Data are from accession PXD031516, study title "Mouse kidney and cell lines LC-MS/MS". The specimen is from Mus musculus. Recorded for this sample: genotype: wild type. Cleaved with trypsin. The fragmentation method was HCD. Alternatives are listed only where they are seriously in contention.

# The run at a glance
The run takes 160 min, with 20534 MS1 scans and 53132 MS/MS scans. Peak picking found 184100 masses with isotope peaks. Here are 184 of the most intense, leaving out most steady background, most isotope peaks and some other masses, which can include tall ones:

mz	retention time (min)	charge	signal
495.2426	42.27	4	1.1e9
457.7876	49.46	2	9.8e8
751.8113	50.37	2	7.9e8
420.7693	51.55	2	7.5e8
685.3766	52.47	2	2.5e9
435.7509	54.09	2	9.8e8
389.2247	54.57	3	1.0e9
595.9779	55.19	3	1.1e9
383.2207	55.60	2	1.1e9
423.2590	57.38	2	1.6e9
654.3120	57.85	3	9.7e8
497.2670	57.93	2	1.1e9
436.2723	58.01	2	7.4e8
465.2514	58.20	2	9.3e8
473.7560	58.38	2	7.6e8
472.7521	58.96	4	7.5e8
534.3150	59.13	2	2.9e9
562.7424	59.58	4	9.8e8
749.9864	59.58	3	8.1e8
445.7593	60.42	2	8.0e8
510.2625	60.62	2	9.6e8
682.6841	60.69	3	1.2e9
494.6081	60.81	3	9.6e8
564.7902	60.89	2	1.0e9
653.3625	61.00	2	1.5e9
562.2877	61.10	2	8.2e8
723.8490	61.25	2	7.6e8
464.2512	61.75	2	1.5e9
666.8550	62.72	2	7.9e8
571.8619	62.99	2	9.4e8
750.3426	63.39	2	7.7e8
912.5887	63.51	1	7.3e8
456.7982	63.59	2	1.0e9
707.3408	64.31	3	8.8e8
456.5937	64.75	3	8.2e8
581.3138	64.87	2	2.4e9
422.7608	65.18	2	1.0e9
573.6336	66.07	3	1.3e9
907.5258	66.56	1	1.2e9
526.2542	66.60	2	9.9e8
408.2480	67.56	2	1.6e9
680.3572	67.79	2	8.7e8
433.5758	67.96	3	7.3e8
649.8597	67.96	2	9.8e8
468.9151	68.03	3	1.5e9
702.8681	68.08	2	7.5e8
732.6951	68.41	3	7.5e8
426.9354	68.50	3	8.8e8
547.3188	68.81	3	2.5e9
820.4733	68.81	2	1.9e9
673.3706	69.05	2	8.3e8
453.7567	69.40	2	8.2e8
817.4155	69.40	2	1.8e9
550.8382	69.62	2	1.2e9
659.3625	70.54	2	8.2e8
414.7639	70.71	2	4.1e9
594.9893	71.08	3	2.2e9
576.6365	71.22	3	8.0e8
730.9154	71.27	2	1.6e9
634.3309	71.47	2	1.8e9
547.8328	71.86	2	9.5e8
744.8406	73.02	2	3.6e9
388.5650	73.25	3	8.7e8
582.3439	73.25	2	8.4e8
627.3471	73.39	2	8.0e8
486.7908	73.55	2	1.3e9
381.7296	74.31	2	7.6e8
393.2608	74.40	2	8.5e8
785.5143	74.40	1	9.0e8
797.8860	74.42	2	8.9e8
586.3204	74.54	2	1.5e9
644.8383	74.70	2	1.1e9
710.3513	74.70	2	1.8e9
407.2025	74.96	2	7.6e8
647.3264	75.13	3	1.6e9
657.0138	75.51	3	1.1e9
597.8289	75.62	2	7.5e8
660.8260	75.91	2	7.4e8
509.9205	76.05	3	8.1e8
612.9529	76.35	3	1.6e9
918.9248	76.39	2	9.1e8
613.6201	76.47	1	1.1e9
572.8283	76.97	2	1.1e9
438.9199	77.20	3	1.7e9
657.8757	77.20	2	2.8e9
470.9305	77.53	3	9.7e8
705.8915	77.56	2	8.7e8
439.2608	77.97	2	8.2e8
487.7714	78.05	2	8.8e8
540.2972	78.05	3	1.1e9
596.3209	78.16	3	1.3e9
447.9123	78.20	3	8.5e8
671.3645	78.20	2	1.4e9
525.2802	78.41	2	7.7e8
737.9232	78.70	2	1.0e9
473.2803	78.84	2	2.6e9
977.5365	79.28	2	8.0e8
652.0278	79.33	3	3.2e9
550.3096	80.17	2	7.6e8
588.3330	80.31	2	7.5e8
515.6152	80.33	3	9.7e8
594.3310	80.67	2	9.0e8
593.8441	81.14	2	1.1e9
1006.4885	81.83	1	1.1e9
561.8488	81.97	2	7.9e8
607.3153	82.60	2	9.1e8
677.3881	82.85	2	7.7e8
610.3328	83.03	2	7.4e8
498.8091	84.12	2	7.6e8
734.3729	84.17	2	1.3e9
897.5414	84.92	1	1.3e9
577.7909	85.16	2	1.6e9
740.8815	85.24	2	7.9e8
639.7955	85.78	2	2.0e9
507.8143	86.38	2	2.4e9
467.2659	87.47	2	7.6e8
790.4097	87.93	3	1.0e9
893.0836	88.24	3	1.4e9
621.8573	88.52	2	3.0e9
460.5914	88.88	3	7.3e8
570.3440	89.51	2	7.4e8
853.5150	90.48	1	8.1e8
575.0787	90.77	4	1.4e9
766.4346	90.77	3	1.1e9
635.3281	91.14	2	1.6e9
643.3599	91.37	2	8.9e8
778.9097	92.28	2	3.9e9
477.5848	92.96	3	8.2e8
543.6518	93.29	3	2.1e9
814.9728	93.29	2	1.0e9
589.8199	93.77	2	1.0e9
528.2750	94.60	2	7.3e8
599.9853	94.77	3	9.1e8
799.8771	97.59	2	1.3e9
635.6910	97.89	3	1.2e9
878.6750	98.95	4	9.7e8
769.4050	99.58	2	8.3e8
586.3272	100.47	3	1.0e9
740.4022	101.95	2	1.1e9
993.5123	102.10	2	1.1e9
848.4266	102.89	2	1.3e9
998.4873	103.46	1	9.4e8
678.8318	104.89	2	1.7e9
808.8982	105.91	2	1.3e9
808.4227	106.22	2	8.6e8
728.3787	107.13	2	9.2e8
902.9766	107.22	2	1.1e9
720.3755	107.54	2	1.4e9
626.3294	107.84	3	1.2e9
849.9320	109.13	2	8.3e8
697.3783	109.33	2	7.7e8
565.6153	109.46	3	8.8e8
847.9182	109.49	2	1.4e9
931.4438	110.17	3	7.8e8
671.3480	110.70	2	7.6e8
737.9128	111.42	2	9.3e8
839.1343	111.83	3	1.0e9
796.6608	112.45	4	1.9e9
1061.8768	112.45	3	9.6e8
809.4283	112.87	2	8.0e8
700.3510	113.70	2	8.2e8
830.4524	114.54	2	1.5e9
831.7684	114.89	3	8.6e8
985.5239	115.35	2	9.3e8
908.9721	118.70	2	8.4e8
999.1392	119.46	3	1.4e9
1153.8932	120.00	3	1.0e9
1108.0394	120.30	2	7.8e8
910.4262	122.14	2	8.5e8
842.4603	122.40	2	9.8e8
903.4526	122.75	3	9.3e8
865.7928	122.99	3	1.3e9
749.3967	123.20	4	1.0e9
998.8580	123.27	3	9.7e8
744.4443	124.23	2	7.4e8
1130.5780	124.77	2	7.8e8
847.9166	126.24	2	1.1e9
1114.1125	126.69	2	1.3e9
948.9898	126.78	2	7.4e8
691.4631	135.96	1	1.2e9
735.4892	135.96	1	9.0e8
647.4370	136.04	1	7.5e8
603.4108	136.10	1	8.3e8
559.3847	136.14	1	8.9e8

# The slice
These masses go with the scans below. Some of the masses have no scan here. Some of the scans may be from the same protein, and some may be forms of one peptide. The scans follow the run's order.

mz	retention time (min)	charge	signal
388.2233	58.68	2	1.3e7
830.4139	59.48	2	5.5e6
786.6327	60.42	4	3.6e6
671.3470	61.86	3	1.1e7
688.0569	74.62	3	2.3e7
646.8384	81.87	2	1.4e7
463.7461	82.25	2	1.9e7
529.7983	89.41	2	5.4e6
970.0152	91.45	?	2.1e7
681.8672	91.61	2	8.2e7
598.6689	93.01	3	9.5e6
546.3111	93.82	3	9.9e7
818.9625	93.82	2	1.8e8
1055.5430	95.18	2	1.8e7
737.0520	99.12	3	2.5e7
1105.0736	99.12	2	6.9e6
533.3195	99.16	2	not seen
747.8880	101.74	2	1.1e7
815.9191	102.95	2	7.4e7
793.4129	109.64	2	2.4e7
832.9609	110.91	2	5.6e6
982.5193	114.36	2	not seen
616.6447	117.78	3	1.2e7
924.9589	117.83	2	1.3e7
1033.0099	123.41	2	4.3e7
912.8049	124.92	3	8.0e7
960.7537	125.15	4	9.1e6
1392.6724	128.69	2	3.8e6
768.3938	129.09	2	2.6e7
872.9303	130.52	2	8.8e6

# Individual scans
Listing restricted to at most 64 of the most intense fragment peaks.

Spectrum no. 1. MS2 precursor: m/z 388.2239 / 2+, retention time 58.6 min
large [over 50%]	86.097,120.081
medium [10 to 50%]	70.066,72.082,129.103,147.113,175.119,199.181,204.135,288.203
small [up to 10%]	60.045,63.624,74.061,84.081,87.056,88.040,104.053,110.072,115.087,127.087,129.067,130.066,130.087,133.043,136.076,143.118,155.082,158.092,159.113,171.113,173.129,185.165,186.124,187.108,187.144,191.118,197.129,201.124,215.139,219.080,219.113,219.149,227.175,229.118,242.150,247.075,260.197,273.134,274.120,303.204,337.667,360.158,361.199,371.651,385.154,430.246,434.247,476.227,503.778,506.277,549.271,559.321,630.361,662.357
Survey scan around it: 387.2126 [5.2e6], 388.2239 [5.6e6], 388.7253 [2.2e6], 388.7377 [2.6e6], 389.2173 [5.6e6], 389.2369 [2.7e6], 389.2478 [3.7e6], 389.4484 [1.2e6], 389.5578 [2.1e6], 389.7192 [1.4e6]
Explained peaks:
| m/z | ion |
|---|---|
| 147.11 | y1 +K |
| 204.14 | y2 +G |
| 303.20 | y3 +V |
| 434.25 | y4 +M |
| 549.27 | y5 +D |
| 662.36 | y6 +L |
| 227.18 | b2 +LL |
| 129.10 | y1-H2O |
| 130.09 | y1-NH3 |
| 186.12 | y2-H2O |
| 187.11 | y2-NH3 |
| 199.18 | a2 |
| 201.12 | int LD-CO |
| 219.08 | int DM-CO |
| 229.12 | int LD |
| 247.08 | int DM |
| 360.16 | int LDM |
| 72.08 | imm. V |
| 84.08 | imm. K-NH3 |
| 86.10 | imm. L/I |
| 88.04 | imm. D |
| 104.05 | imm. M |
Best match: LLDMVGK 99%

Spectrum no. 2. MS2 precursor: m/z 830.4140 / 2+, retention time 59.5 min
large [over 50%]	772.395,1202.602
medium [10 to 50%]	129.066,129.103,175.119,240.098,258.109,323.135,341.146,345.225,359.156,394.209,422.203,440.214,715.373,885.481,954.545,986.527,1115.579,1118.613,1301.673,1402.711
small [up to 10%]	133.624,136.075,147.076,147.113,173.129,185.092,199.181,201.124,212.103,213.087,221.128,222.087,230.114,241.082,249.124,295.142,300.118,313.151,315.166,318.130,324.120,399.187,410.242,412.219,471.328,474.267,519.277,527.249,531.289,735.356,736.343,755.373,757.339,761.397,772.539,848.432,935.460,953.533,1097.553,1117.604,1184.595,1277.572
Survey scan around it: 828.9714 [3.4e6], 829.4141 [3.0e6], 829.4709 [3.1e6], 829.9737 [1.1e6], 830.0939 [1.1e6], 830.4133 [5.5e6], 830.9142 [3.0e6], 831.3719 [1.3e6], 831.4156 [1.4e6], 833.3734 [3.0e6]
Explained peaks:
| m/z | ion |
|---|---|
| 175.12 | y1 +R |
| 345.23 | y3 +AV |
| 474.27 | y4 +E |
| 531.29 | y5 +G |
| 715.37 | y7 +PS |
| 772.40 | y8 +G |
| 885.48 | y9 +L |
| 986.53 | y10 +T |
| 1115.58 | y11 +E |
| 1202.60 | y12 +S |
| 1301.67 | y13 +V |
| 1402.71 | y14 +T |
| 258.11 | b2 +EQ |
| 359.16 | b3 +T |
| 755.37 | y8-NH3 |
| 1097.55 | y11-H2O |
| 1184.60 | y12-H2O |
| 240.10 | b2-H2O |
| 241.08 | b2-NH3 |
| 341.15 | b3-H2O |
| 440.21 | b4-H2O |
| 527.25 | b5-H2O |
| 757.34 | b7-H2O |
| 230.11 | a2 |
| 173.13 | int TV-CO |
| 185.09 | int PS |
| 201.12 | int TV |
| 300.12 | int SET-H2O |
| 318.13 | int SET |
Best match: EQTVSETLGPSGEAVR 99%

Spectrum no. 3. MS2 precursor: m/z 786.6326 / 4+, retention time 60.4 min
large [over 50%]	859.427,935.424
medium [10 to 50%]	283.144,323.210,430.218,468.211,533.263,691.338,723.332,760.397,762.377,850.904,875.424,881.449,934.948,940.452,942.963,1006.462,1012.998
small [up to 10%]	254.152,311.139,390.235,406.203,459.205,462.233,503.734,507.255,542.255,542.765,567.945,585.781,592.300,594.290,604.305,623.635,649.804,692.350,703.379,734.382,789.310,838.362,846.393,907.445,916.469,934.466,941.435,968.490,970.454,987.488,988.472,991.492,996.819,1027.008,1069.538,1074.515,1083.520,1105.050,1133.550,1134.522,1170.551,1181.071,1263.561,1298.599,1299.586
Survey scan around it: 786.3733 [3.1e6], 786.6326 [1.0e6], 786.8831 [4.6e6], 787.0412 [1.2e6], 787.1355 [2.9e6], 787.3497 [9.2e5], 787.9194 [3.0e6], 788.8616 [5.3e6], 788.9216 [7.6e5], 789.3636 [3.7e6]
Explained peaks:
| m/z | ion |
|---|---|
| 390.24 | y3 +KDK |
| 592.30 | y5 +SD |
| 723.33 | y6 +M |
| 838.36 | y7 +D |
| 935.42 | y8 +P |
| 468.21 | y8 2+ |
| 1006.46 | y9 +A |
| 503.73 | y9 2+ |
| 987.49 | y19 2+ |
| 940.45 | y28 3+ |
| 254.15 | b3 +GVP |
| 1170.55 | b13 |
| 585.78 | b13 2+ |
| 1013.00 | b22 2+ |
| 1069.54 | b23 2+ +L |
| 1105.05 | b24 2+ +A |
| 459.21 | y8-H2O 2+ |
Best match: GVPAPGPAHSSPDVGRPTTAGDLAPDMSDKDK 90%

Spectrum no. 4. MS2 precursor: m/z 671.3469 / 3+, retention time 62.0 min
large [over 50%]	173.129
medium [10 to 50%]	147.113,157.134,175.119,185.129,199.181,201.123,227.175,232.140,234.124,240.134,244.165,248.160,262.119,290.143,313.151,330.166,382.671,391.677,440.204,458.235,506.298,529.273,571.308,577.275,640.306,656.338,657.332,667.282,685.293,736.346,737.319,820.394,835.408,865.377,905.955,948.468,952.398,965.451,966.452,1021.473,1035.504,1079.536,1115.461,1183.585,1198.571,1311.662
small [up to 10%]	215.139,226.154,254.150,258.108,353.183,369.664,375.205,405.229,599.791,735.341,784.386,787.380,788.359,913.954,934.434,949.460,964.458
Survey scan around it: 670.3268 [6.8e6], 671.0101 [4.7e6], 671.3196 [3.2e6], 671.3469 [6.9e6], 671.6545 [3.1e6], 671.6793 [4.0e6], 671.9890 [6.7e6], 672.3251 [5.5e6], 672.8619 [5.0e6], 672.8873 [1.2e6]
Explained peaks:
| m/z | ion |
|---|---|
| 147.11 | y1 +K |
| 248.16 | y2 +T |
| 948.47 | y8 |
| 1035.50 | y9 +S |
| 1198.57 | y10 +Y |
| 599.79 | y10 2+ |
| 1311.66 | y11 +L |
| 656.34 | y11 2+ |
| 784.39 | y14 2+ +ANA |
| 913.95 | y17 2+ +SAT |
| 949.46 | y18 2+ +A |
| 185.13 | b2 +LA |
| 254.15 | b3-H2O |
| 157.13 | a2 |
| 244.17 | a3 |
Best match: LASATANALYSSNLRDDTK selected as M+1 90%

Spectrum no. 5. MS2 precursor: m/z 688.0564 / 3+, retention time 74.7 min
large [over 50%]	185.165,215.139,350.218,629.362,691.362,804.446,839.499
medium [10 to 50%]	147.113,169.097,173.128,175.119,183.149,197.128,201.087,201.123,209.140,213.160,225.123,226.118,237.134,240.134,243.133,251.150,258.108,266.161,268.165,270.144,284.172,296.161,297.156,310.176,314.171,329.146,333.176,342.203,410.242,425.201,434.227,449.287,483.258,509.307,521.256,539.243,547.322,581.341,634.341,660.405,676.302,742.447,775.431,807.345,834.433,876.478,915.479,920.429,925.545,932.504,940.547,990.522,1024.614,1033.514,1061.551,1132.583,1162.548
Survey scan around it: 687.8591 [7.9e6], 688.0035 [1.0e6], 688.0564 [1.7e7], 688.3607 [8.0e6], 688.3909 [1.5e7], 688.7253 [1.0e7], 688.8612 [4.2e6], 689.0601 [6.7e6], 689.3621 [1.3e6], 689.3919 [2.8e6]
Explained peaks:
| m/z | ion |
|---|---|
| 147.11 | y1 +K |
| 629.36 | y7 |
| 742.45 | y8 +L |
| 839.50 | y9 +P |
| 940.55 | y10 +T |
| 483.26 | b4 |
| 240.13 | b2-H2O |
| 169.10 | b3-H2O 2+ |
Best match: EKPQALVTSPATPLPAGSGIK 90%
Looks chimeric with: ELAEQLGLSTGEK, 2+, precursor 687.86. Ions: b2 243.13, b3 314.17, y3 333.18, y4 434.23, y5 521.26, y6 634.34, y7 691.36, y8 804.45, y9 932.50, y10 1061.55, y11 1132.58

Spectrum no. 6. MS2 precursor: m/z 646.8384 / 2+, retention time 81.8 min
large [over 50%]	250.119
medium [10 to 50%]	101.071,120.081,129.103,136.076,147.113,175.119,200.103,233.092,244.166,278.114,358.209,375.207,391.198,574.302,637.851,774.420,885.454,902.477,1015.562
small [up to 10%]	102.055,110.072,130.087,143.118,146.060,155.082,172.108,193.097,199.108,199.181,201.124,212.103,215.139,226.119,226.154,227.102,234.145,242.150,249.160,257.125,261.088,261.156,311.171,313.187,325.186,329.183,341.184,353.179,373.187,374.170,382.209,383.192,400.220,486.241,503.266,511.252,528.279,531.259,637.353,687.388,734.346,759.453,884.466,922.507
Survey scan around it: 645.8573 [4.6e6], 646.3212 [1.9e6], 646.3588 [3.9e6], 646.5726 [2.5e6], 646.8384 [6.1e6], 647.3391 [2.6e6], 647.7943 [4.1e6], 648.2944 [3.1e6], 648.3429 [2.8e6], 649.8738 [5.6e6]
Explained peaks:
| m/z | ion |
|---|---|
| 147.11 | y1 +K |
| 244.17 | y2 +P |
| 375.21 | y3 +M |
| 503.27 | y4 +Q |
| 574.30 | y5 +A |
| 687.39 | y6 +L |
| 774.42 | y7 +S |
| 902.48 | y8 +Q |
| 1015.56 | y9 +I |
| 278.11 | b2 +NY |
| 391.20 | b3 +I |
| 129.10 | y1-H2O |
| 130.09 | y1-NH3 |
| 226.15 | y2-H2O |
| 486.24 | y4-NH3 |
| 884.47 | y8-H2O |
| 885.45 | y8-NH3 |
| 261.09 | b2-NH3 |
| 373.19 | b3-H2O |
| 374.17 | b3-NH3 |
| 250.12 | a2 |
| 172.11 | int AQ-CO |
| 200.10 | int AQ |
| 201.12 | int SL |
| 242.15 | int IQ |
| 311.17 | int IQS-H2O |
| 313.19 | int LAQ |
| 329.18 | int IQS |
| 400.22 | int QSLA |
| 101.07 | imm. Q |
| 136.08 | imm. Y |
Best match: NYIQSLAQMPK 99%

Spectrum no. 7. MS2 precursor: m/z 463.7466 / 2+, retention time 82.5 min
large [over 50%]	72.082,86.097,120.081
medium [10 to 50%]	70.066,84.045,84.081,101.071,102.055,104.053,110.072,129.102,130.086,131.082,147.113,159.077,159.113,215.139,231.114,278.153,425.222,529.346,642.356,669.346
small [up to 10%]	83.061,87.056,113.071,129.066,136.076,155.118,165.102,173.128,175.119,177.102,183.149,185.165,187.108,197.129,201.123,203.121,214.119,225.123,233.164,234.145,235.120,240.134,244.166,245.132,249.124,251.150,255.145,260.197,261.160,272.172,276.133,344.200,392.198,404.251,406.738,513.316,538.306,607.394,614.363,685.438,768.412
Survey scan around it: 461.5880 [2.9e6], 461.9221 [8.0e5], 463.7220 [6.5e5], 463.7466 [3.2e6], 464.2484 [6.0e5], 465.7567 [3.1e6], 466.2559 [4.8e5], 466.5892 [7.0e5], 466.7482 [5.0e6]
Explained peaks:
| m/z | ion |
|---|---|
| 147.11 | y1 +K |
| 278.15 | y2 +M |
| 425.22 | y3 +F |
| 538.31 | y4 +L |
| 669.35 | y5 +M |
| 768.41 | y6 +V |
| 159.08 | b2 +AS |
| 129.10 | y1-H2O |
| 130.09 | y1-NH3 |
| 240.13 | b3-H2O |
| 131.08 | a2 |
| 159.11 | int SV-CO |
| 187.11 | int SV |
| 203.12 | int VM-CO |
| 231.11 | int VM |
| 233.16 | int LF-CO |
| 245.13 | int ML |
| 261.16 | int LF |
| 344.20 | int VML |
| 392.20 | int MLF |
| 72.08 | imm. V |
| 84.08 | imm. K-NH3 |
| 86.10 | imm. L/I |
| 104.05 | imm. M |
| 120.08 | imm. F |
Best match: ASVMLFMK 99%

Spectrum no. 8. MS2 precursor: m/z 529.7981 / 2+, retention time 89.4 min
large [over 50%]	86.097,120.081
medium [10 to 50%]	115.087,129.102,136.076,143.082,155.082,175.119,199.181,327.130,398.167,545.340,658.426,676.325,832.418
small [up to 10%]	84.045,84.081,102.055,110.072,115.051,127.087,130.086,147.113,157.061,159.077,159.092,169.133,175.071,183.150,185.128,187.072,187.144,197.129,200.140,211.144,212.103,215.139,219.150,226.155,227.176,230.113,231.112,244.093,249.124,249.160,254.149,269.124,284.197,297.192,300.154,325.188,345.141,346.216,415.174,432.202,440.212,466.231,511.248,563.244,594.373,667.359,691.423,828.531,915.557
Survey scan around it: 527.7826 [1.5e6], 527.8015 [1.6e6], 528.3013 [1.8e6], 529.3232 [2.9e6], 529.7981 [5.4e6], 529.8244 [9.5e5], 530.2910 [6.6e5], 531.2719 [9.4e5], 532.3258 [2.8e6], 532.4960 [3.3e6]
Explained peaks:
| m/z | ion |
|---|---|
| 175.12 | y1 +R |
| 432.20 | y3 +PC(cam) |
| 563.24 | y4 +M |
| 676.33 | y5 +L |
| 832.42 | y7 +GV |
| 227.18 | b2 +LL |
| 284.20 | b3 +G |
| 415.17 | y3-NH3 |
| 199.18 | a2 |
| 86.10 | imm. L/I |
Best match: LLGVLMPC(cam)R 99%

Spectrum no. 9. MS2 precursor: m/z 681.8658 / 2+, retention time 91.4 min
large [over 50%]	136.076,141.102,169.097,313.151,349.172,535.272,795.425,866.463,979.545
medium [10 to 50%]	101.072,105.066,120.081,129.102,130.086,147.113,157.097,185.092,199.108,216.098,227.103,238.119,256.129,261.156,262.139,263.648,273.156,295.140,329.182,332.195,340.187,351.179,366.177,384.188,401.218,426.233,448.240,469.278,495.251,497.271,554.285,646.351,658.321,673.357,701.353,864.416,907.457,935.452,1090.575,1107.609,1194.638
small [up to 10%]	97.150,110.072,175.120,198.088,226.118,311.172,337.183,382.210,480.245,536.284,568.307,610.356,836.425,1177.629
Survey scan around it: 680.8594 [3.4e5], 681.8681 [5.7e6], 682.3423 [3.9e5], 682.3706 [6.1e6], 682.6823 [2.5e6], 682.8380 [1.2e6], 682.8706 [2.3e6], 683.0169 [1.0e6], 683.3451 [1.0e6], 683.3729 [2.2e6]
Explained peaks:
| m/z | ion |
|---|---|
| 147.11 | y1 +K |
| 262.14 | y2 +D |
| 349.17 | y3 +S |
| 448.24 | y4 +V |
| 535.27 | y5 +S |
| 795.43 | y7 +LF |
| 866.46 | y8 +A |
| 979.55 | y9 +L |
| 1107.61 | y10 +Q |
| 1194.64 | y11 +S |
| 646.35 | y12 2+ +P |
| 169.10 | b2 +AP |
| 256.13 | b3 +S |
| 384.19 | b4 +Q |
| 497.27 | b5 +L |
| 568.31 | b6 +A |
| 129.10 | y1-H2O |
| 130.09 | y1-NH3 |
| 1090.58 | y10-NH3 |
| 238.12 | b3-H2O |
| 366.18 | b4-H2O |
| 480.25 | b5-NH3 |
| 141.10 | a2 |
| 469.28 | a5 |
| 673.36 | precursor-NH3 2+ |
| 157.10 | int PS-CO |
| 185.09 | int PS |
| 198.09 | int SQ-H2O |
| 216.10 | int SQ |
| 295.14 | int PSQ-H2O |
| 311.17 | int SQL-H2O |
| 313.15 | int PSQ |
| 329.18 | int SQL |
| 426.23 | int PSQL |
| 610.36 | int PSQLAL |
| 101.07 | imm. Q |
| 120.08 | imm. F |
Best match: APSQLALFSVSDK 99%
Looks chimeric with: RHPYFYAPELLYYANK, 3+, precursor 682.35. Ions: y2 261.16, y3 332.20, b4 554.29, y5 658.32, b5 701.35, b6 864.42, b7 935.45

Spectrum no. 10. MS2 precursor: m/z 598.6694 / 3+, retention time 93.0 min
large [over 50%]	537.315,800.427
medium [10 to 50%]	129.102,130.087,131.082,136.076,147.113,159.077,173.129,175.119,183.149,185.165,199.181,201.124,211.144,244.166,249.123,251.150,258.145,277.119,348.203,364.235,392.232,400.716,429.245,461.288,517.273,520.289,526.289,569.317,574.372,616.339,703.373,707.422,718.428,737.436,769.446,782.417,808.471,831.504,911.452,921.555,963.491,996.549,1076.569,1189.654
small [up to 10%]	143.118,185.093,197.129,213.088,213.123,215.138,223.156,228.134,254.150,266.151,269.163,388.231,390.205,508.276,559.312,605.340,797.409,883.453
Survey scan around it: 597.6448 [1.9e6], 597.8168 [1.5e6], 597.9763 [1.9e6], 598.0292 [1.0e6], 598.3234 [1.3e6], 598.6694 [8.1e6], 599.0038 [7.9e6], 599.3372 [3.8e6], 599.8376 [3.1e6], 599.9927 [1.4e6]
Explained peaks:
| m/z | ion |
|---|---|
| 175.12 | y1 +R |
| 388.23 | y3 +NV |
| 517.27 | y4 +E |
| 616.34 | y5 +V |
| 703.37 | y6 +S |
| 800.43 | y7 +P |
| 400.72 | y7 2+ |
| 963.49 | y8 +Y |
| 1076.57 | y9 +I |
| 1189.65 | y10 +L |
| 159.08 | b2 +SA |
| 258.15 | b3 +V |
| 605.34 | b6 +PLH |
| 718.43 | b7 +L |
| 831.50 | b8 +I |
| 782.42 | y7-H2O |
| 537.32 | b10-H2O 2+ |
| 131.08 | a2 |
| 183.15 | int PL-CO |
| 185.09 | int PS |
| 197.13 | int VP |
| 211.14 | int PL |
| 223.16 | int LH-CO |
| 251.15 | int LH |
| 348.20 | int PLH |
| 364.24 | int LHL |
| 461.29 | int PLHL |
| 574.37 | int PLHLI |
| 737.44 | int PLHLIY |
| 136.08 | imm. Y |
Best match: SAVPLHLIYPSVENVR 99%

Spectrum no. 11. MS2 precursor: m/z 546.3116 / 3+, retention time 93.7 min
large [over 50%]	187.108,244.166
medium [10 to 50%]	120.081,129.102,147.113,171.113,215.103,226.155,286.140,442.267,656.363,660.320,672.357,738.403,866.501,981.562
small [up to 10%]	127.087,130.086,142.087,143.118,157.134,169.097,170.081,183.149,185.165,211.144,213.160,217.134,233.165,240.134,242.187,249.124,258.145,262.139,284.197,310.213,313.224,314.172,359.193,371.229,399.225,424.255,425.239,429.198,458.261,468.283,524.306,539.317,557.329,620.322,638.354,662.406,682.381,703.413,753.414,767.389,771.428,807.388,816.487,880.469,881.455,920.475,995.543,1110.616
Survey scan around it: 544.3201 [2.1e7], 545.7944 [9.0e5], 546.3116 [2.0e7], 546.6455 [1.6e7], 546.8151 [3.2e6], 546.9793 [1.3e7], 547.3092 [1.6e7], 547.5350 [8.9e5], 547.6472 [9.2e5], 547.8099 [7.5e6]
Explained peaks:
| m/z | ion |
|---|---|
| 147.11 | y1 +K |
| 244.17 | y2 +P |
| 359.19 | y3 +D |
| 458.26 | y4 +V |
| 557.33 | y5 +V |
| 672.36 | y6 +D |
| 771.43 | y7 +V |
| 981.56 | y9 +PL |
| 215.10 | b2 +DV |
| 286.14 | b3 +A |
| 399.23 | b4 +I |
| 656.36 | b6 +KE |
| 753.41 | b7 +P |
| 866.50 | b8 +L |
| 129.10 | y1-H2O |
| 130.09 | y1-NH3 |
| 226.16 | y2-H2O |
| 539.32 | y5-H2O |
| 638.35 | b6-H2O |
| 425.24 | b8-NH3 2+ |
| 187.11 | a2 |
| 258.15 | a3 |
| 371.23 | a4 |
| 143.12 | int VA-CO |
| 171.11 | int VA |
| 183.15 | int PL-CO |
| 185.17 | int LV-CO |
| 211.14 | int PL |
| 213.16 | int LV |
| 242.19 | int IK |
| 284.20 | int VAI |
| 310.21 | int PLV |
| 313.22 | int AIK |
| 314.17 | int VDV |
| 429.20 | int DVVD |
| 442.27 | int AIKE |
| 468.28 | int IKEP |
| 524.31 | int PLVDV |
Best match: DVAIKEPLVDVVDPK 99%

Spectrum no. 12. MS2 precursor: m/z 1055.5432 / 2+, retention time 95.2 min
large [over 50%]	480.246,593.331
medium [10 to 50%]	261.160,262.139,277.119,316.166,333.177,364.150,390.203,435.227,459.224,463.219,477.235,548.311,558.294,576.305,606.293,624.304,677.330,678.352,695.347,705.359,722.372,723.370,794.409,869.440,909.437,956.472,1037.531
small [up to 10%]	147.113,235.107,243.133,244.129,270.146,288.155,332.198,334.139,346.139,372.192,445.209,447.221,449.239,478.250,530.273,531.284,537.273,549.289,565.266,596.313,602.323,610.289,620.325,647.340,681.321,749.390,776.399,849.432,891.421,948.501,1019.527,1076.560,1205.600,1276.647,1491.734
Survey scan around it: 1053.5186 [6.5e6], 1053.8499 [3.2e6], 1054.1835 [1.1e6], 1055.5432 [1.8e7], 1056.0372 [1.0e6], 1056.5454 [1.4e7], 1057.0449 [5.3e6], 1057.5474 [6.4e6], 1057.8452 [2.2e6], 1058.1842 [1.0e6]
Explained peaks:
| m/z | ion |
|---|---|
| 147.11 | y1 +K |
| 478.25 | y4 +TTE |
| 549.29 | y5 +A |
| 620.33 | y6 +A |
| 849.43 | y9 +GTA |
| 948.50 | y10 +V |
| 1076.56 | y12 +GA |
| 1205.60 | y13 +E |
| 1276.65 | y14 +A |
| 1491.73 | y16 +SQ |
| 288.16 | b3 +SSL |
| 548.31 | b5 +IF |
| 530.27 | y12-NH3 2+ |
| 270.15 | b3-H2O |
Best match: SSLIFASQAEGAVGTAAATTEK 90%

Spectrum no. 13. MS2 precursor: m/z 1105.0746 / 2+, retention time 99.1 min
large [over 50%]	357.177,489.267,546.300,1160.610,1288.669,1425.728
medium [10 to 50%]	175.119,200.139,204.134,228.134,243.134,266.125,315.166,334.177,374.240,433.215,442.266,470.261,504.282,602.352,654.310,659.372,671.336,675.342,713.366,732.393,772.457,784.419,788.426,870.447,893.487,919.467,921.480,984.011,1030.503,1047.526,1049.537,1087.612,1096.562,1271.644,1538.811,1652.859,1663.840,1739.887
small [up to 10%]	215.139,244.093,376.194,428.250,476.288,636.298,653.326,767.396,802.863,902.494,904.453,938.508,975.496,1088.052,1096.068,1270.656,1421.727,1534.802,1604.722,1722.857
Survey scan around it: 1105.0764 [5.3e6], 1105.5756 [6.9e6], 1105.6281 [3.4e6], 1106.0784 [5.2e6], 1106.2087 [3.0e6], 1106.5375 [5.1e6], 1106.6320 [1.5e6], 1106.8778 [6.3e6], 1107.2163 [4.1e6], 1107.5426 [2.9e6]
Explained peaks:
| m/z | ion |
|---|---|
| 175.12 | y1 +R |
| 376.19 | y3 +SN |
| 433.22 | y4 +G |
| 546.30 | y5 +L |
| 675.34 | y6 +E |
| 788.43 | y7 +L |
| 919.47 | y8 +M |
| 1047.53 | y9 +Q |
| 1160.61 | y10 +L |
| 1288.67 | y11 +Q |
| 1425.73 | y12 +H |
| 713.37 | y12 2+ |
| 1538.81 | y13 +L |
| 1652.86 | y14 +N |
| 1739.89 | y15 +S |
| 870.45 | y15 2+ |
| 984.01 | y17 2+ +NI |
| 243.13 | b2 +IE |
| 357.18 | b3 +N |
| 470.26 | b4 +I |
| 671.34 | b6 +SN |
| 784.42 | b7 +L |
| 921.48 | b8 +H |
| 1049.54 | b9 +Q |
| 1421.73 | b12 +LQM |
| 1534.80 | b13 +L |
| 1663.84 | b14 +E |
| 1030.50 | y9-NH3 |
| 1270.66 | y11-H2O |
| 1271.64 | y11-NH3 |
| 1722.86 | y15-NH3 |
| 975.50 | y17-NH3 2+ |
| 653.33 | b6-H2O |
| 654.31 | b6-NH3 |
| 767.40 | b7-NH3 |
| 904.45 | b8-NH3 |
| 215.14 | a2 |
| 442.27 | a4 |
| 893.49 | a8 |
| 1096.07 | precursor-H2O 2+ |
| 1096.56 | precursor-NH3 2+ |
| 200.14 | int NI-CO |
| 228.13 | int NI |
| 244.09 | int EN |
| 266.13 | int HQ |
| 315.17 | int NIS |
| 428.25 | int ISNL |
Best match: IENISNLHQLQMLELGSNR 99%

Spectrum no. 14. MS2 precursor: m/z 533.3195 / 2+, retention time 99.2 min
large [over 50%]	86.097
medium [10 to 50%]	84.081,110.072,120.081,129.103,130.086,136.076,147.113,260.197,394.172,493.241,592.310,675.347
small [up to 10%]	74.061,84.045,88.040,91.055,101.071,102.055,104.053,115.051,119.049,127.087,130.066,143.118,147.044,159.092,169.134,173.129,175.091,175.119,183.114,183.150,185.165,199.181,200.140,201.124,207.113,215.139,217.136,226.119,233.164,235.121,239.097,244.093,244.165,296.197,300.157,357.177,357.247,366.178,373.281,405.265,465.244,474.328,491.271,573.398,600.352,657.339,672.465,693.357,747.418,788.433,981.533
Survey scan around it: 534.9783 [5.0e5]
Explained peaks:
| m/z | ion |
|---|---|
| 147.11 | y1 +K |
| 260.20 | y2 +I |
| 373.28 | y3 +I |
| 474.33 | y4 +T |
| 573.40 | y5 +V |
| 672.47 | y6 +V |
| 405.27 | y7 2+ +H |
| 394.17 | b3 +(fo)-LDH |
| 493.24 | b4 +V |
| 592.31 | b5 +V |
| 693.36 | b6 +T |
| 129.10 | y1-H2O |
| 130.09 | y1-NH3 |
| 675.35 | b6-H2O |
| 788.43 | b7-H2O |
| 366.18 | a3 |
| 465.24 | a4 |
| 173.13 | int VT-CO |
| 183.11 | int VT-H2O |
| 201.12 | int VT |
| 215.14 | int TI |
| 74.06 | imm. T |
| 84.08 | imm. K-NH3 |
| 86.10 | imm. L/I |
| 88.04 | imm. D |
| 110.07 | imm. H |
Best match: (fo)-LDHVVTIIK 90%

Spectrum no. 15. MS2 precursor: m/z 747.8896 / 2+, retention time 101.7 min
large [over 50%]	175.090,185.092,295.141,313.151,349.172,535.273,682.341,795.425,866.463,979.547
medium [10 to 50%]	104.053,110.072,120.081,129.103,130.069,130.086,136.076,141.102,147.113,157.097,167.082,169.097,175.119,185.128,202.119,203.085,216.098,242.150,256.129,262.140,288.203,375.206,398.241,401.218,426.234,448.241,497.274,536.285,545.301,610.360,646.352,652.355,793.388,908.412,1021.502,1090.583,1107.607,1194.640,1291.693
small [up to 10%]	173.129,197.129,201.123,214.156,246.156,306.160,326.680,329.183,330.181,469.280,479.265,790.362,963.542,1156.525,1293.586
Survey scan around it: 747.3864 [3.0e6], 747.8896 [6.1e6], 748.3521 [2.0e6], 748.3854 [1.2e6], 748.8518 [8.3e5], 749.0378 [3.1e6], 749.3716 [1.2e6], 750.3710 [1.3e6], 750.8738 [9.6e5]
Explained peaks:
| m/z | ion |
|---|---|
| 147.11 | y1 +K |
| 262.14 | y2 +D |
| 349.17 | y3 +S |
| 448.24 | y4 +V |
| 535.27 | y5 +S |
| 682.34 | y6 +F |
| 795.43 | y7 +L |
| 866.46 | y8 +A |
| 979.55 | y9 +L |
| 1107.61 | y10 +Q |
| 1194.64 | y11 +S |
| 1291.69 | y12 +P |
| 646.35 | y12 2+ |
| 203.09 | b2 +MA |
| 129.10 | y1-H2O |
| 130.09 | y1-NH3 |
| 1090.58 | y10-NH3 |
| 545.30 | y10-H2O 2+ |
| 175.09 | a2 |
| 141.10 | int AP-CO |
| 157.10 | int PS-CO |
| 167.08 | int PS-H2O |
| 169.10 | int AP |
| 185.09 | int PS |
| 185.13 | int LA |
| 214.16 | int QL-CO |
| 216.10 | int SQ |
| 242.15 | int QL |
| 256.13 | int APS |
| 295.14 | int PSQ-H2O |
| 313.15 | int PSQ |
| 329.18 | int SQL |
| 426.23 | int PSQL |
| 497.27 | int PSQLA |
| 610.36 | int PSQLAL |
| 104.05 | imm. M |
| 120.08 | imm. F |
Best match: MAPSQLALFSVSDK selected as M+1 99%

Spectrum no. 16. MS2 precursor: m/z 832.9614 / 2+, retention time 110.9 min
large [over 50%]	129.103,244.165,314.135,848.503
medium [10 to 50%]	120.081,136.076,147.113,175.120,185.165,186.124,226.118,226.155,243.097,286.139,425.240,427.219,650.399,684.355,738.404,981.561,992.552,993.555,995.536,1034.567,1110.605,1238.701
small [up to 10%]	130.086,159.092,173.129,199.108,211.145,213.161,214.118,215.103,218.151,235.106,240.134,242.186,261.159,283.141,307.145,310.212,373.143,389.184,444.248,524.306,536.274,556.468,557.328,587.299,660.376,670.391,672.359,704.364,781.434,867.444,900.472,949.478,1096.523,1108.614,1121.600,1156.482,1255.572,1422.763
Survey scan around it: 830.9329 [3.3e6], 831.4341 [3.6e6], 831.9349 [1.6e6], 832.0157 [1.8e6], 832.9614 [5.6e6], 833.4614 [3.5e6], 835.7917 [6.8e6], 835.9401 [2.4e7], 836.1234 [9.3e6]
Relative to scan 11, this peptide measures about 28.00 Da heavier. Recurring here: scan 11's y1, y2, y5, y6 and y9. Moved by the same mass: that scan's b2 to 243.10, b3 to 314.14, b4 to 427.22, b6 to 684.36.
Explained peaks:
| m/z | ion |
|---|---|
| 147.11 | y1 +K |
| 244.17 | y2 +P |
| 557.33 | y5 +VVD |
| 672.36 | y6 +D |
| 981.56 | y9 +PLV |
| 1110.61 | y10 +E |
| 1238.70 | y11 +K |
| 243.10 | b2 +(fo)-DV |
| 314.14 | b3 +A |
| 427.22 | b4 +I |
| 684.36 | b6 +KE |
| 993.56 | b9 +PLV |
| 129.10 | y1-H2O |
| 130.09 | y1-NH3 |
| 226.16 | y2-H2O |
| 215.10 | a2 |
| 286.14 | a3 |
| 185.17 | int LV-CO |
| 211.15 | int PL |
| 213.16 | int LV |
| 242.19 | int IK |
| 310.21 | int PLV |
| 425.24 | int PLVD |
| 524.31 | int PLVDV |
Best match: (fo)-DVAIKEPLVDVVDPK 85%; else something else 15%

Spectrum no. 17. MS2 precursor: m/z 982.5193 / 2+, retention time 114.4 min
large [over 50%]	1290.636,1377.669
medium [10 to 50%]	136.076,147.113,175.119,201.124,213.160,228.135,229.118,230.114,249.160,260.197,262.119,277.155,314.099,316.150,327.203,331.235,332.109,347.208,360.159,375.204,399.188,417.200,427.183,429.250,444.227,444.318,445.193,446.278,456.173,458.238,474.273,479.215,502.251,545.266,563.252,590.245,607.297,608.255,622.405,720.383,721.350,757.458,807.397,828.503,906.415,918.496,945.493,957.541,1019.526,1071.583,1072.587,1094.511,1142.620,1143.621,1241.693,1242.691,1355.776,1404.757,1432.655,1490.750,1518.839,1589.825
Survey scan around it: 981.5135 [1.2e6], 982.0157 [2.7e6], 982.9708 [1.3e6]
Explained peaks:
| m/z | ion |
|---|---|
| 175.12 | y1 +R |
| 458.24 | y4 +PAD |
| 545.27 | y5 +S |
| 807.40 | y7 +YV |
| 1094.51 | y10 +GTE |
| 1290.64 | y12 +PV |
| 1377.67 | y13 +S |
| 1490.75 | y14 +L |
| 1589.83 | y15 +V |
| 262.12 | b3 +FGG |
| 375.20 | b4 +L |
| 474.27 | b5 +V |
| 347.21 | a4 |
| 446.28 | a5 |
| 228.14 | int GGL |
| 327.20 | int GGLV |
| 479.22 | int EYVS |
| 136.08 | imm. Y |
Best match: FGGLVLSPVGTEYVSPADR 90%

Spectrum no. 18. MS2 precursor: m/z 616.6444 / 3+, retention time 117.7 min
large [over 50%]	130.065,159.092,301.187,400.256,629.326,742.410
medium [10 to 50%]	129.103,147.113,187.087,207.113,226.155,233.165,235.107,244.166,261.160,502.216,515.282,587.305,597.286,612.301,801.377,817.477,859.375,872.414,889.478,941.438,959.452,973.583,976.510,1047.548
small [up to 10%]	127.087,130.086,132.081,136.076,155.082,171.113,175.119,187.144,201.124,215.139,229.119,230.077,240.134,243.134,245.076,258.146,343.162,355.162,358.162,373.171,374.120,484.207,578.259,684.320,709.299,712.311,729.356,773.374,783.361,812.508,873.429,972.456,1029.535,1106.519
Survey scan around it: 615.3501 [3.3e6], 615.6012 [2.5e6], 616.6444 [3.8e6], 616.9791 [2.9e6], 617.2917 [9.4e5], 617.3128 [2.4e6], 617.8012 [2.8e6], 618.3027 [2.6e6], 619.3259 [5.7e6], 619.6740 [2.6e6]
Explained peaks:
| m/z | ion |
|---|---|
| 147.11 | y1 +K |
| 244.17 | y2 +P |
| 301.19 | y3 +G |
| 400.26 | y4 +V |
| 515.28 | y5 +D |
| 629.33 | y6 +N |
| 742.41 | y7 +L |
| 889.48 | y8 +F |
| 976.51 | y9 +S |
| 1047.55 | y10 +A |
| 258.15 | b2 +KE |
| 373.17 | b3 +D |
| 187.09 | b3 2+ |
| 502.22 | b4 +E |
| 801.38 | b6 +LW |
| 872.41 | b7 +A |
| 959.45 | b8 +S |
| 1106.52 | b9 +F |
| 129.10 | y1-H2O |
| 130.09 | y1-NH3 |
| 226.16 | y2-H2O |
| 612.30 | y6-NH3 |
| 1029.54 | y10-H2O |
| 240.13 | b2-H2O |
| 355.16 | b3-H2O |
| 484.21 | b4-H2O |
| 597.29 | b5-H2O |
| 783.36 | b6-H2O |
| 941.44 | b8-H2O |
| 127.09 | int GP-CO |
| 155.08 | int GP |
| 207.11 | int SF-CO |
| 215.14 | int EL-CO |
| 230.08 | int ND |
| 233.17 | int FL-CO |
| 235.11 | int SF |
| 243.13 | int EL |
| 245.08 | int ED |
| 261.16 | int FL |
| 343.16 | int LND |
| 358.16 | int DEL |
| 374.12 | int EDE |
| 159.09 | imm. W |
Best match: KEDELWASFLNDVGPK 99%

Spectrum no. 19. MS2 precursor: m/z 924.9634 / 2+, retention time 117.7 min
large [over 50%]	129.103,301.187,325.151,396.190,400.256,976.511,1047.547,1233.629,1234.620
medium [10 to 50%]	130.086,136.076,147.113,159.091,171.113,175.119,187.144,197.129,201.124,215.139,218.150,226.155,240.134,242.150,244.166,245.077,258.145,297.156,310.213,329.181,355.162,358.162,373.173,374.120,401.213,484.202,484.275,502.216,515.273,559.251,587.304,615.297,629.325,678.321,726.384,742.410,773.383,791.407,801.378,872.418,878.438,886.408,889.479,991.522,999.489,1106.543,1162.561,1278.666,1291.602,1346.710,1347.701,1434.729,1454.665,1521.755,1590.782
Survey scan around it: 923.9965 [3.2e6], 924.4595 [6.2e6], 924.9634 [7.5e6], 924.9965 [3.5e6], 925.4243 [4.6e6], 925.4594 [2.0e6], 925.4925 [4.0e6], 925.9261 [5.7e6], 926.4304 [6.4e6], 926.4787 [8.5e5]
Explained peaks:
| m/z | ion |
|---|---|
| 147.11 | y1 +K |
| 244.17 | y2 +P |
| 301.19 | y3 +G |
| 400.26 | y4 +V |
| 629.33 | y6 +ND |
| 742.41 | y7 +L |
| 889.48 | y8 +F |
| 976.51 | y9 +S |
| 1047.55 | y10 +A |
| 1233.63 | y11 +W |
| 1346.71 | y12 +L |
| 1590.78 | y14 +DE |
| 258.15 | b2 +KE |
| 373.17 | b3 +D |
| 502.22 | b4 +E |
| 615.30 | b5 +L |
| 801.38 | b6 +W |
| 872.42 | b7 +A |
| 129.10 | y1-H2O |
| 130.09 | y1-NH3 |
| 226.16 | y2-H2O |
| 240.13 | b2-H2O |
| 355.16 | b3-H2O |
| 484.20 | b4-H2O |
| 587.30 | a5 |
| 773.38 | a6 |
| 245.08 | int ED |
| 358.16 | int DEL |
| 374.12 | int EDE |
| 159.09 | imm. W |
Best match: KEDELWASFLNDVGPK selected as M+1 99%

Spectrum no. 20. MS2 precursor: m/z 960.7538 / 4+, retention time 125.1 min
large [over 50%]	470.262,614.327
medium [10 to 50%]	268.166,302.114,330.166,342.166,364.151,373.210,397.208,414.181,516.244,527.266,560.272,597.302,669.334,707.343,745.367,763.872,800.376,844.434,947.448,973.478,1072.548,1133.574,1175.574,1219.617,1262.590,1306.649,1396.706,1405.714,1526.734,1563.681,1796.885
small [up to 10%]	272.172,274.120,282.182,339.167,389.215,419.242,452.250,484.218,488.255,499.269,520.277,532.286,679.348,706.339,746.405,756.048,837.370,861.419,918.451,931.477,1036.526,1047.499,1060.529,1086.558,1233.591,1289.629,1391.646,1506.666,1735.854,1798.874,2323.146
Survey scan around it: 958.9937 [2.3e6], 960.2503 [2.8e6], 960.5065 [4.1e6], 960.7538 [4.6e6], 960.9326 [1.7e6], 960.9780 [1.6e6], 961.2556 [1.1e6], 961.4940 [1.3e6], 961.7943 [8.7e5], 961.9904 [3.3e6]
Explained peaks:
| m/z | ion |
|---|---|
| 373.21 | y3 +PEK |
| 470.26 | y4 +P |
| 746.41 | y6 +YI |
| 861.42 | y7 +D |
| 918.45 | y8 +G |
| 1047.50 | y9 +E |
| 1175.57 | y10 +K |
| 1391.65 | y12 +SE |
| 1036.53 | y18 2+ |
| 1133.57 | y20 2+ +PP |
| 756.05 | y20 3+ |
| 1396.71 | y25 2+ |
| 931.48 | y25 3+ |
| 452.25 | y4-H2O |
| 268.17 | int PVA |
| 364.15 | int AEY |
| 397.21 | int PVAE |
| 414.18 | int PGMQ |
| 527.27 | int PGMQL |
| 532.29 | int PPHLS |
| 560.27 | int PVAEY |
| 707.34 | int PVAEYF |
Best match: LLLPVAEYFPGMQLPPHLSPFVSEKEGDYIPPEK selected as M+2 90%

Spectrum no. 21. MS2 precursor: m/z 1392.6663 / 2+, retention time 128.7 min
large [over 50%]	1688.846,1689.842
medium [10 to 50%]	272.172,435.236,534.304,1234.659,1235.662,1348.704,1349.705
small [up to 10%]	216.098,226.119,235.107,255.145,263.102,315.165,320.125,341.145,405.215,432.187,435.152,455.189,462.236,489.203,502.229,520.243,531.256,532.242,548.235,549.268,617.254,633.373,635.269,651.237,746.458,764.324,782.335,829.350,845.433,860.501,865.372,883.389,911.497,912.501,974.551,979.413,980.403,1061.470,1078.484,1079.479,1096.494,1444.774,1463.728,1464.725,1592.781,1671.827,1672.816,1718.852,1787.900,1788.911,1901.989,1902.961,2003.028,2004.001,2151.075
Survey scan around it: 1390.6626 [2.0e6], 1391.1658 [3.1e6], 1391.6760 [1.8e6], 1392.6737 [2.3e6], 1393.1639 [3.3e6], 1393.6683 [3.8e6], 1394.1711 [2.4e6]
Explained peaks:
| m/z | ion |
|---|---|
| 272.17 | y2 +PR |
| 435.24 | y3 +Y |
| 534.30 | y4 +V |
| 633.37 | y5 +V |
| 746.46 | y6 +L |
| 860.50 | y7 +N |
| 974.55 | y8 +N |
| 1234.66 | y10 +PY |
| 1348.70 | y11 +N |
| 1463.73 | y12 +D |
| 1688.85 | y14 +PQ |
| 1787.90 | y15 +V |
| 263.10 | b2 +DF |
| 320.13 | b3 +G |
| 435.15 | b4 +D |
| 548.24 | b5 +L |
| 635.27 | b6 +S |
| 782.34 | b7 +F |
| 883.39 | b8 +T |
| 1096.49 | b10 +NV |
| 255.15 | y2-NH3 |
| 1671.83 | y14-NH3 |
| 617.25 | b6-H2O |
| 764.32 | b7-H2O |
| 865.37 | b8-H2O |
| 979.41 | b9-H2O |
| 980.40 | b9-NH3 |
| 1078.48 | b10-H2O |
| 1079.48 | b10-NH3 |
| 235.11 | a2 |
| 520.24 | a5 |
| 216.10 | int TN |
| 226.12 | int PQ |
| 315.17 | int TNV |
| 341.15 | int PQD |
| 455.19 | int PQDN |
| 462.24 | int FTNV |
| 1235.66 | y10 M+1 |
| 1349.71 | y11 M+1 |
| 1464.73 | y12 M+1 |
| 1689.84 | y14 M+1 |
Best match: DFGDLSFTNVPQDNPYNNLVVYPR 99%

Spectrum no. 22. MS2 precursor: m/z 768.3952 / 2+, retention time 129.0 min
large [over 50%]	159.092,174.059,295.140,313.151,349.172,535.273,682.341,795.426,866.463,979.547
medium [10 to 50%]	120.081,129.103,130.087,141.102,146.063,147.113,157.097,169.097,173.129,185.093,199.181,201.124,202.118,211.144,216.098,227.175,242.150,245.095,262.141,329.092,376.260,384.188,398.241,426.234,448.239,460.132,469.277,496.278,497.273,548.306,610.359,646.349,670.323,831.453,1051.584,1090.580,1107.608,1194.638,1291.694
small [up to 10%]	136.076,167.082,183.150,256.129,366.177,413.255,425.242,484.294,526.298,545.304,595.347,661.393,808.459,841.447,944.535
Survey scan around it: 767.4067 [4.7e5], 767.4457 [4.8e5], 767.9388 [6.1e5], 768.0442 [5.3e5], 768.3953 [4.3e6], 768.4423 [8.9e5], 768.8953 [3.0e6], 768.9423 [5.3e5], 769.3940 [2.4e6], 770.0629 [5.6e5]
Compared with scan 9, this peptide measures about 173.06 Da heavier. Shared peaks include that scan's y4, y5, y7, y8, y9, y10, y11 and y12 2+. Moved by the same mass: scan 9's b5 to 670.32 (b6 here).
Explained peaks:
| m/z | ion |
|---|---|
| 147.11 | y1 +K |
| 262.14 | y2 +D |
| 349.17 | y3 +S |
| 448.24 | y4 +V |
| 535.27 | y5 +S |
| 682.34 | y6 +F |
| 795.43 | y7 +L |
| 866.46 | y8 +A |
| 979.55 | y9 +L |
| 1107.61 | y10 +Q |
| 1194.64 | y11 +S |
| 1291.69 | y12 +P |
| 646.35 | y12 2+ |
| 174.06 | b1 +(ac)-M |
| 245.10 | b2 +A |
| 670.32 | b6 |
| 129.10 | y1-H2O |
| 130.09 | y1-NH3 |
| 1090.58 | y10-NH3 |
| 545.30 | y10-H2O 2+ |
| 146.06 | a1 |
| 141.10 | int AP-CO |
| 157.10 | int PS-CO |
| 167.08 | int PS-H2O |
| 169.10 | int AP |
| 185.09 | int PS |
| 216.10 | int SQ |
| 242.15 | int QL |
| 256.13 | int APS |
| 295.14 | int PSQ-H2O |
| 313.15 | int PSQ |
| 384.19 | int APSQ |
| 426.23 | int PSQL |
| 497.27 | int PSQLA |
| 610.36 | int PSQLAL |
| 120.08 | imm. F |
Best match: (ac)-MAPSQLALFSVSDK 99%

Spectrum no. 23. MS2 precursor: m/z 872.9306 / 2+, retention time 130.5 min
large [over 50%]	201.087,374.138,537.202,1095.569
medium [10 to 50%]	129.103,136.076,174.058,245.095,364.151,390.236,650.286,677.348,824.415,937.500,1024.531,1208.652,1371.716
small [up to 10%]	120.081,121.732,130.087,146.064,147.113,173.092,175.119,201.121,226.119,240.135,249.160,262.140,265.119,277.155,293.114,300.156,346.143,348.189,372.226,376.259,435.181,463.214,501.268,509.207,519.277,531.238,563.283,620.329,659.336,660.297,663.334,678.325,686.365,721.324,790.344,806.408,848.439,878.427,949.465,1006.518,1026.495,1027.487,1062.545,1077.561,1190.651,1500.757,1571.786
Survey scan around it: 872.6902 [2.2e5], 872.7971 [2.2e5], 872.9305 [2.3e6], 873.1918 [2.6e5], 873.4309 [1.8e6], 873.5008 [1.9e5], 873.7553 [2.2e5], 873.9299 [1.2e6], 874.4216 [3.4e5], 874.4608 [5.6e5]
Explained peaks:
| m/z | ion |
|---|---|
| 147.11 | y1 +K |
| 262.14 | y2 +D |
| 390.24 | y3 +K |
| 519.28 | y4 +E |
| 620.33 | y5 +T |
| 677.35 | y6 +G |
| 824.42 | y7 +F |
| 937.50 | y8 +I |
| 1024.53 | y9 +S |
| 1095.57 | y10 +A |
| 1208.65 | y11 +L |
| 1371.72 | y12 +Y |
| 686.37 | y12 2+ |
| 1500.76 | y13 +E |
| 1571.79 | y14 +A |
| 174.06 | b1 +(ac)-M |
| 245.10 | b2 +A |
| 374.14 | b3 +E |
| 537.20 | b4 +Y |
| 650.29 | b5 +L |
| 721.32 | b6 +A |
| 129.10 | y1-H2O |
| 130.09 | y1-NH3 |
| 372.23 | y3-H2O |
| 501.27 | y4-H2O |
| 659.34 | y6-H2O |
| 806.41 | y7-H2O |
| 1006.52 | y9-H2O |
| 1077.56 | y10-H2O |
| 1190.65 | y11-H2O |
| 790.34 | b7-H2O |
| 146.06 | a1 |
| 346.14 | a3 |
| 509.21 | a4 |
| 173.09 | int AE-CO |
| 201.09 | int AE |
| 249.16 | int YL-CO |
| 265.12 | int EY-CO |
| 277.16 | int YL |
| 293.11 | int EY |
| 348.19 | int YLA |
| 364.15 | int AEY |
| 120.08 | imm. F |
| 136.08 | imm. Y |
Best match: (ac)-MAEYLASIFGTEKDK 99%

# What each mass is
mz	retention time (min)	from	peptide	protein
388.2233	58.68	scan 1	LLDMVGK	Rheb
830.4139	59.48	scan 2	EQTVSETLGPSGEAVR	Fam83h
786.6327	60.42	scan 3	GVPAPGPAHSSPDVGRPTTAGDLAPDMSDKDK	Fam83h
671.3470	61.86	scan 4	LASATANALYSSNLRDDTK selected as M+1	Fam83h
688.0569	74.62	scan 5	EKPQALVTSPATPLPAGSGIK	Cfdp1
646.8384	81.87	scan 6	NYIQSLAQMPK	Mapk14
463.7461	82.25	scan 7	ASVMLFMK	Glrx3
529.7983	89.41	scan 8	LLGVLMPC(cam)R	Pdp2
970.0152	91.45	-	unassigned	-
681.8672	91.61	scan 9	APSQLALFSVSDK	Atic
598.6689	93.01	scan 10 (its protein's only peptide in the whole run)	SAVPLHLIYPSVENVR	Tdp1 (rests on one peptide)
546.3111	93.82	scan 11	DVAIKEPLVDVVDPK	Prmt1
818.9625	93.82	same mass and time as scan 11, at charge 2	DVAIKEPLVDVVDPK	Prmt1
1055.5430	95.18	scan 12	SSLIFASQAEGAVGTAAATTEK	Fam83h
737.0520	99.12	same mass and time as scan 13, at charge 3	IENISNLHQLQMLELGSNR	Ppp1r7
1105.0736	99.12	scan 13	IENISNLHQLQMLELGSNR	Ppp1r7
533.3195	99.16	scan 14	(fo)-LDHVVTIIK	Prmt1
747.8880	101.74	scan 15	MAPSQLALFSVSDK selected as M+1	Atic
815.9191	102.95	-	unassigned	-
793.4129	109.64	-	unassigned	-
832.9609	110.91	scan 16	(fo)-DVAIKEPLVDVVDPK	Prmt1
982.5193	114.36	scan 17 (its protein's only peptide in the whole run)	FGGLVLSPVGTEYVSPADR	Tsr3 (rests on one peptide)
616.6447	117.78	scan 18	KEDELWASFLNDVGPK	Cfdp1
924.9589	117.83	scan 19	KEDELWASFLNDVGPK selected as M+1	Cfdp1
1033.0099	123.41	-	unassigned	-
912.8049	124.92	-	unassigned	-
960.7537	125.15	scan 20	LLLPVAEYFPGMQLPPHLSPFVSEKEGDYIPPEK selected as M+2	Pes1
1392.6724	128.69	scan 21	DFGDLSFTNVPQDNPYNNLVVYPR	a variant or close relative of Arg2
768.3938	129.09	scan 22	(ac)-MAPSQLALFSVSDK	Atic
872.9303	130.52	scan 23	(ac)-MAEYLASIFGTEKDK	U2af1 (or a close relative)

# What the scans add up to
- Scans 2, 3, 4 and 12: 4 peptides of Protein FAM83H (Fam83h, Q148V8). These scans cover residues 677-698, 705-720, 1055-1073 and 1088-1119 of its 1209 residues.
- Scans 5, 18 and 19: 2 peptides of Craniofacial development protein 1 (Cfdp1, O88271). These scans cover residues 105-120 and 195-215 of its 295 residues.
- Scans 9, 15 and 22: 2 peptides of Bifunctional purine biosynthesis protein ATIC (Atic, Q9CWJ9). These scans cover residues 1-14 of its 592 residues.
- Scans 11, 14 and 16: 2 peptides of Protein arginine N-methyltransferase 1 (Prmt1, Q9JIF0). These scans cover residues 135-143 and 229-243 of its 371 residues.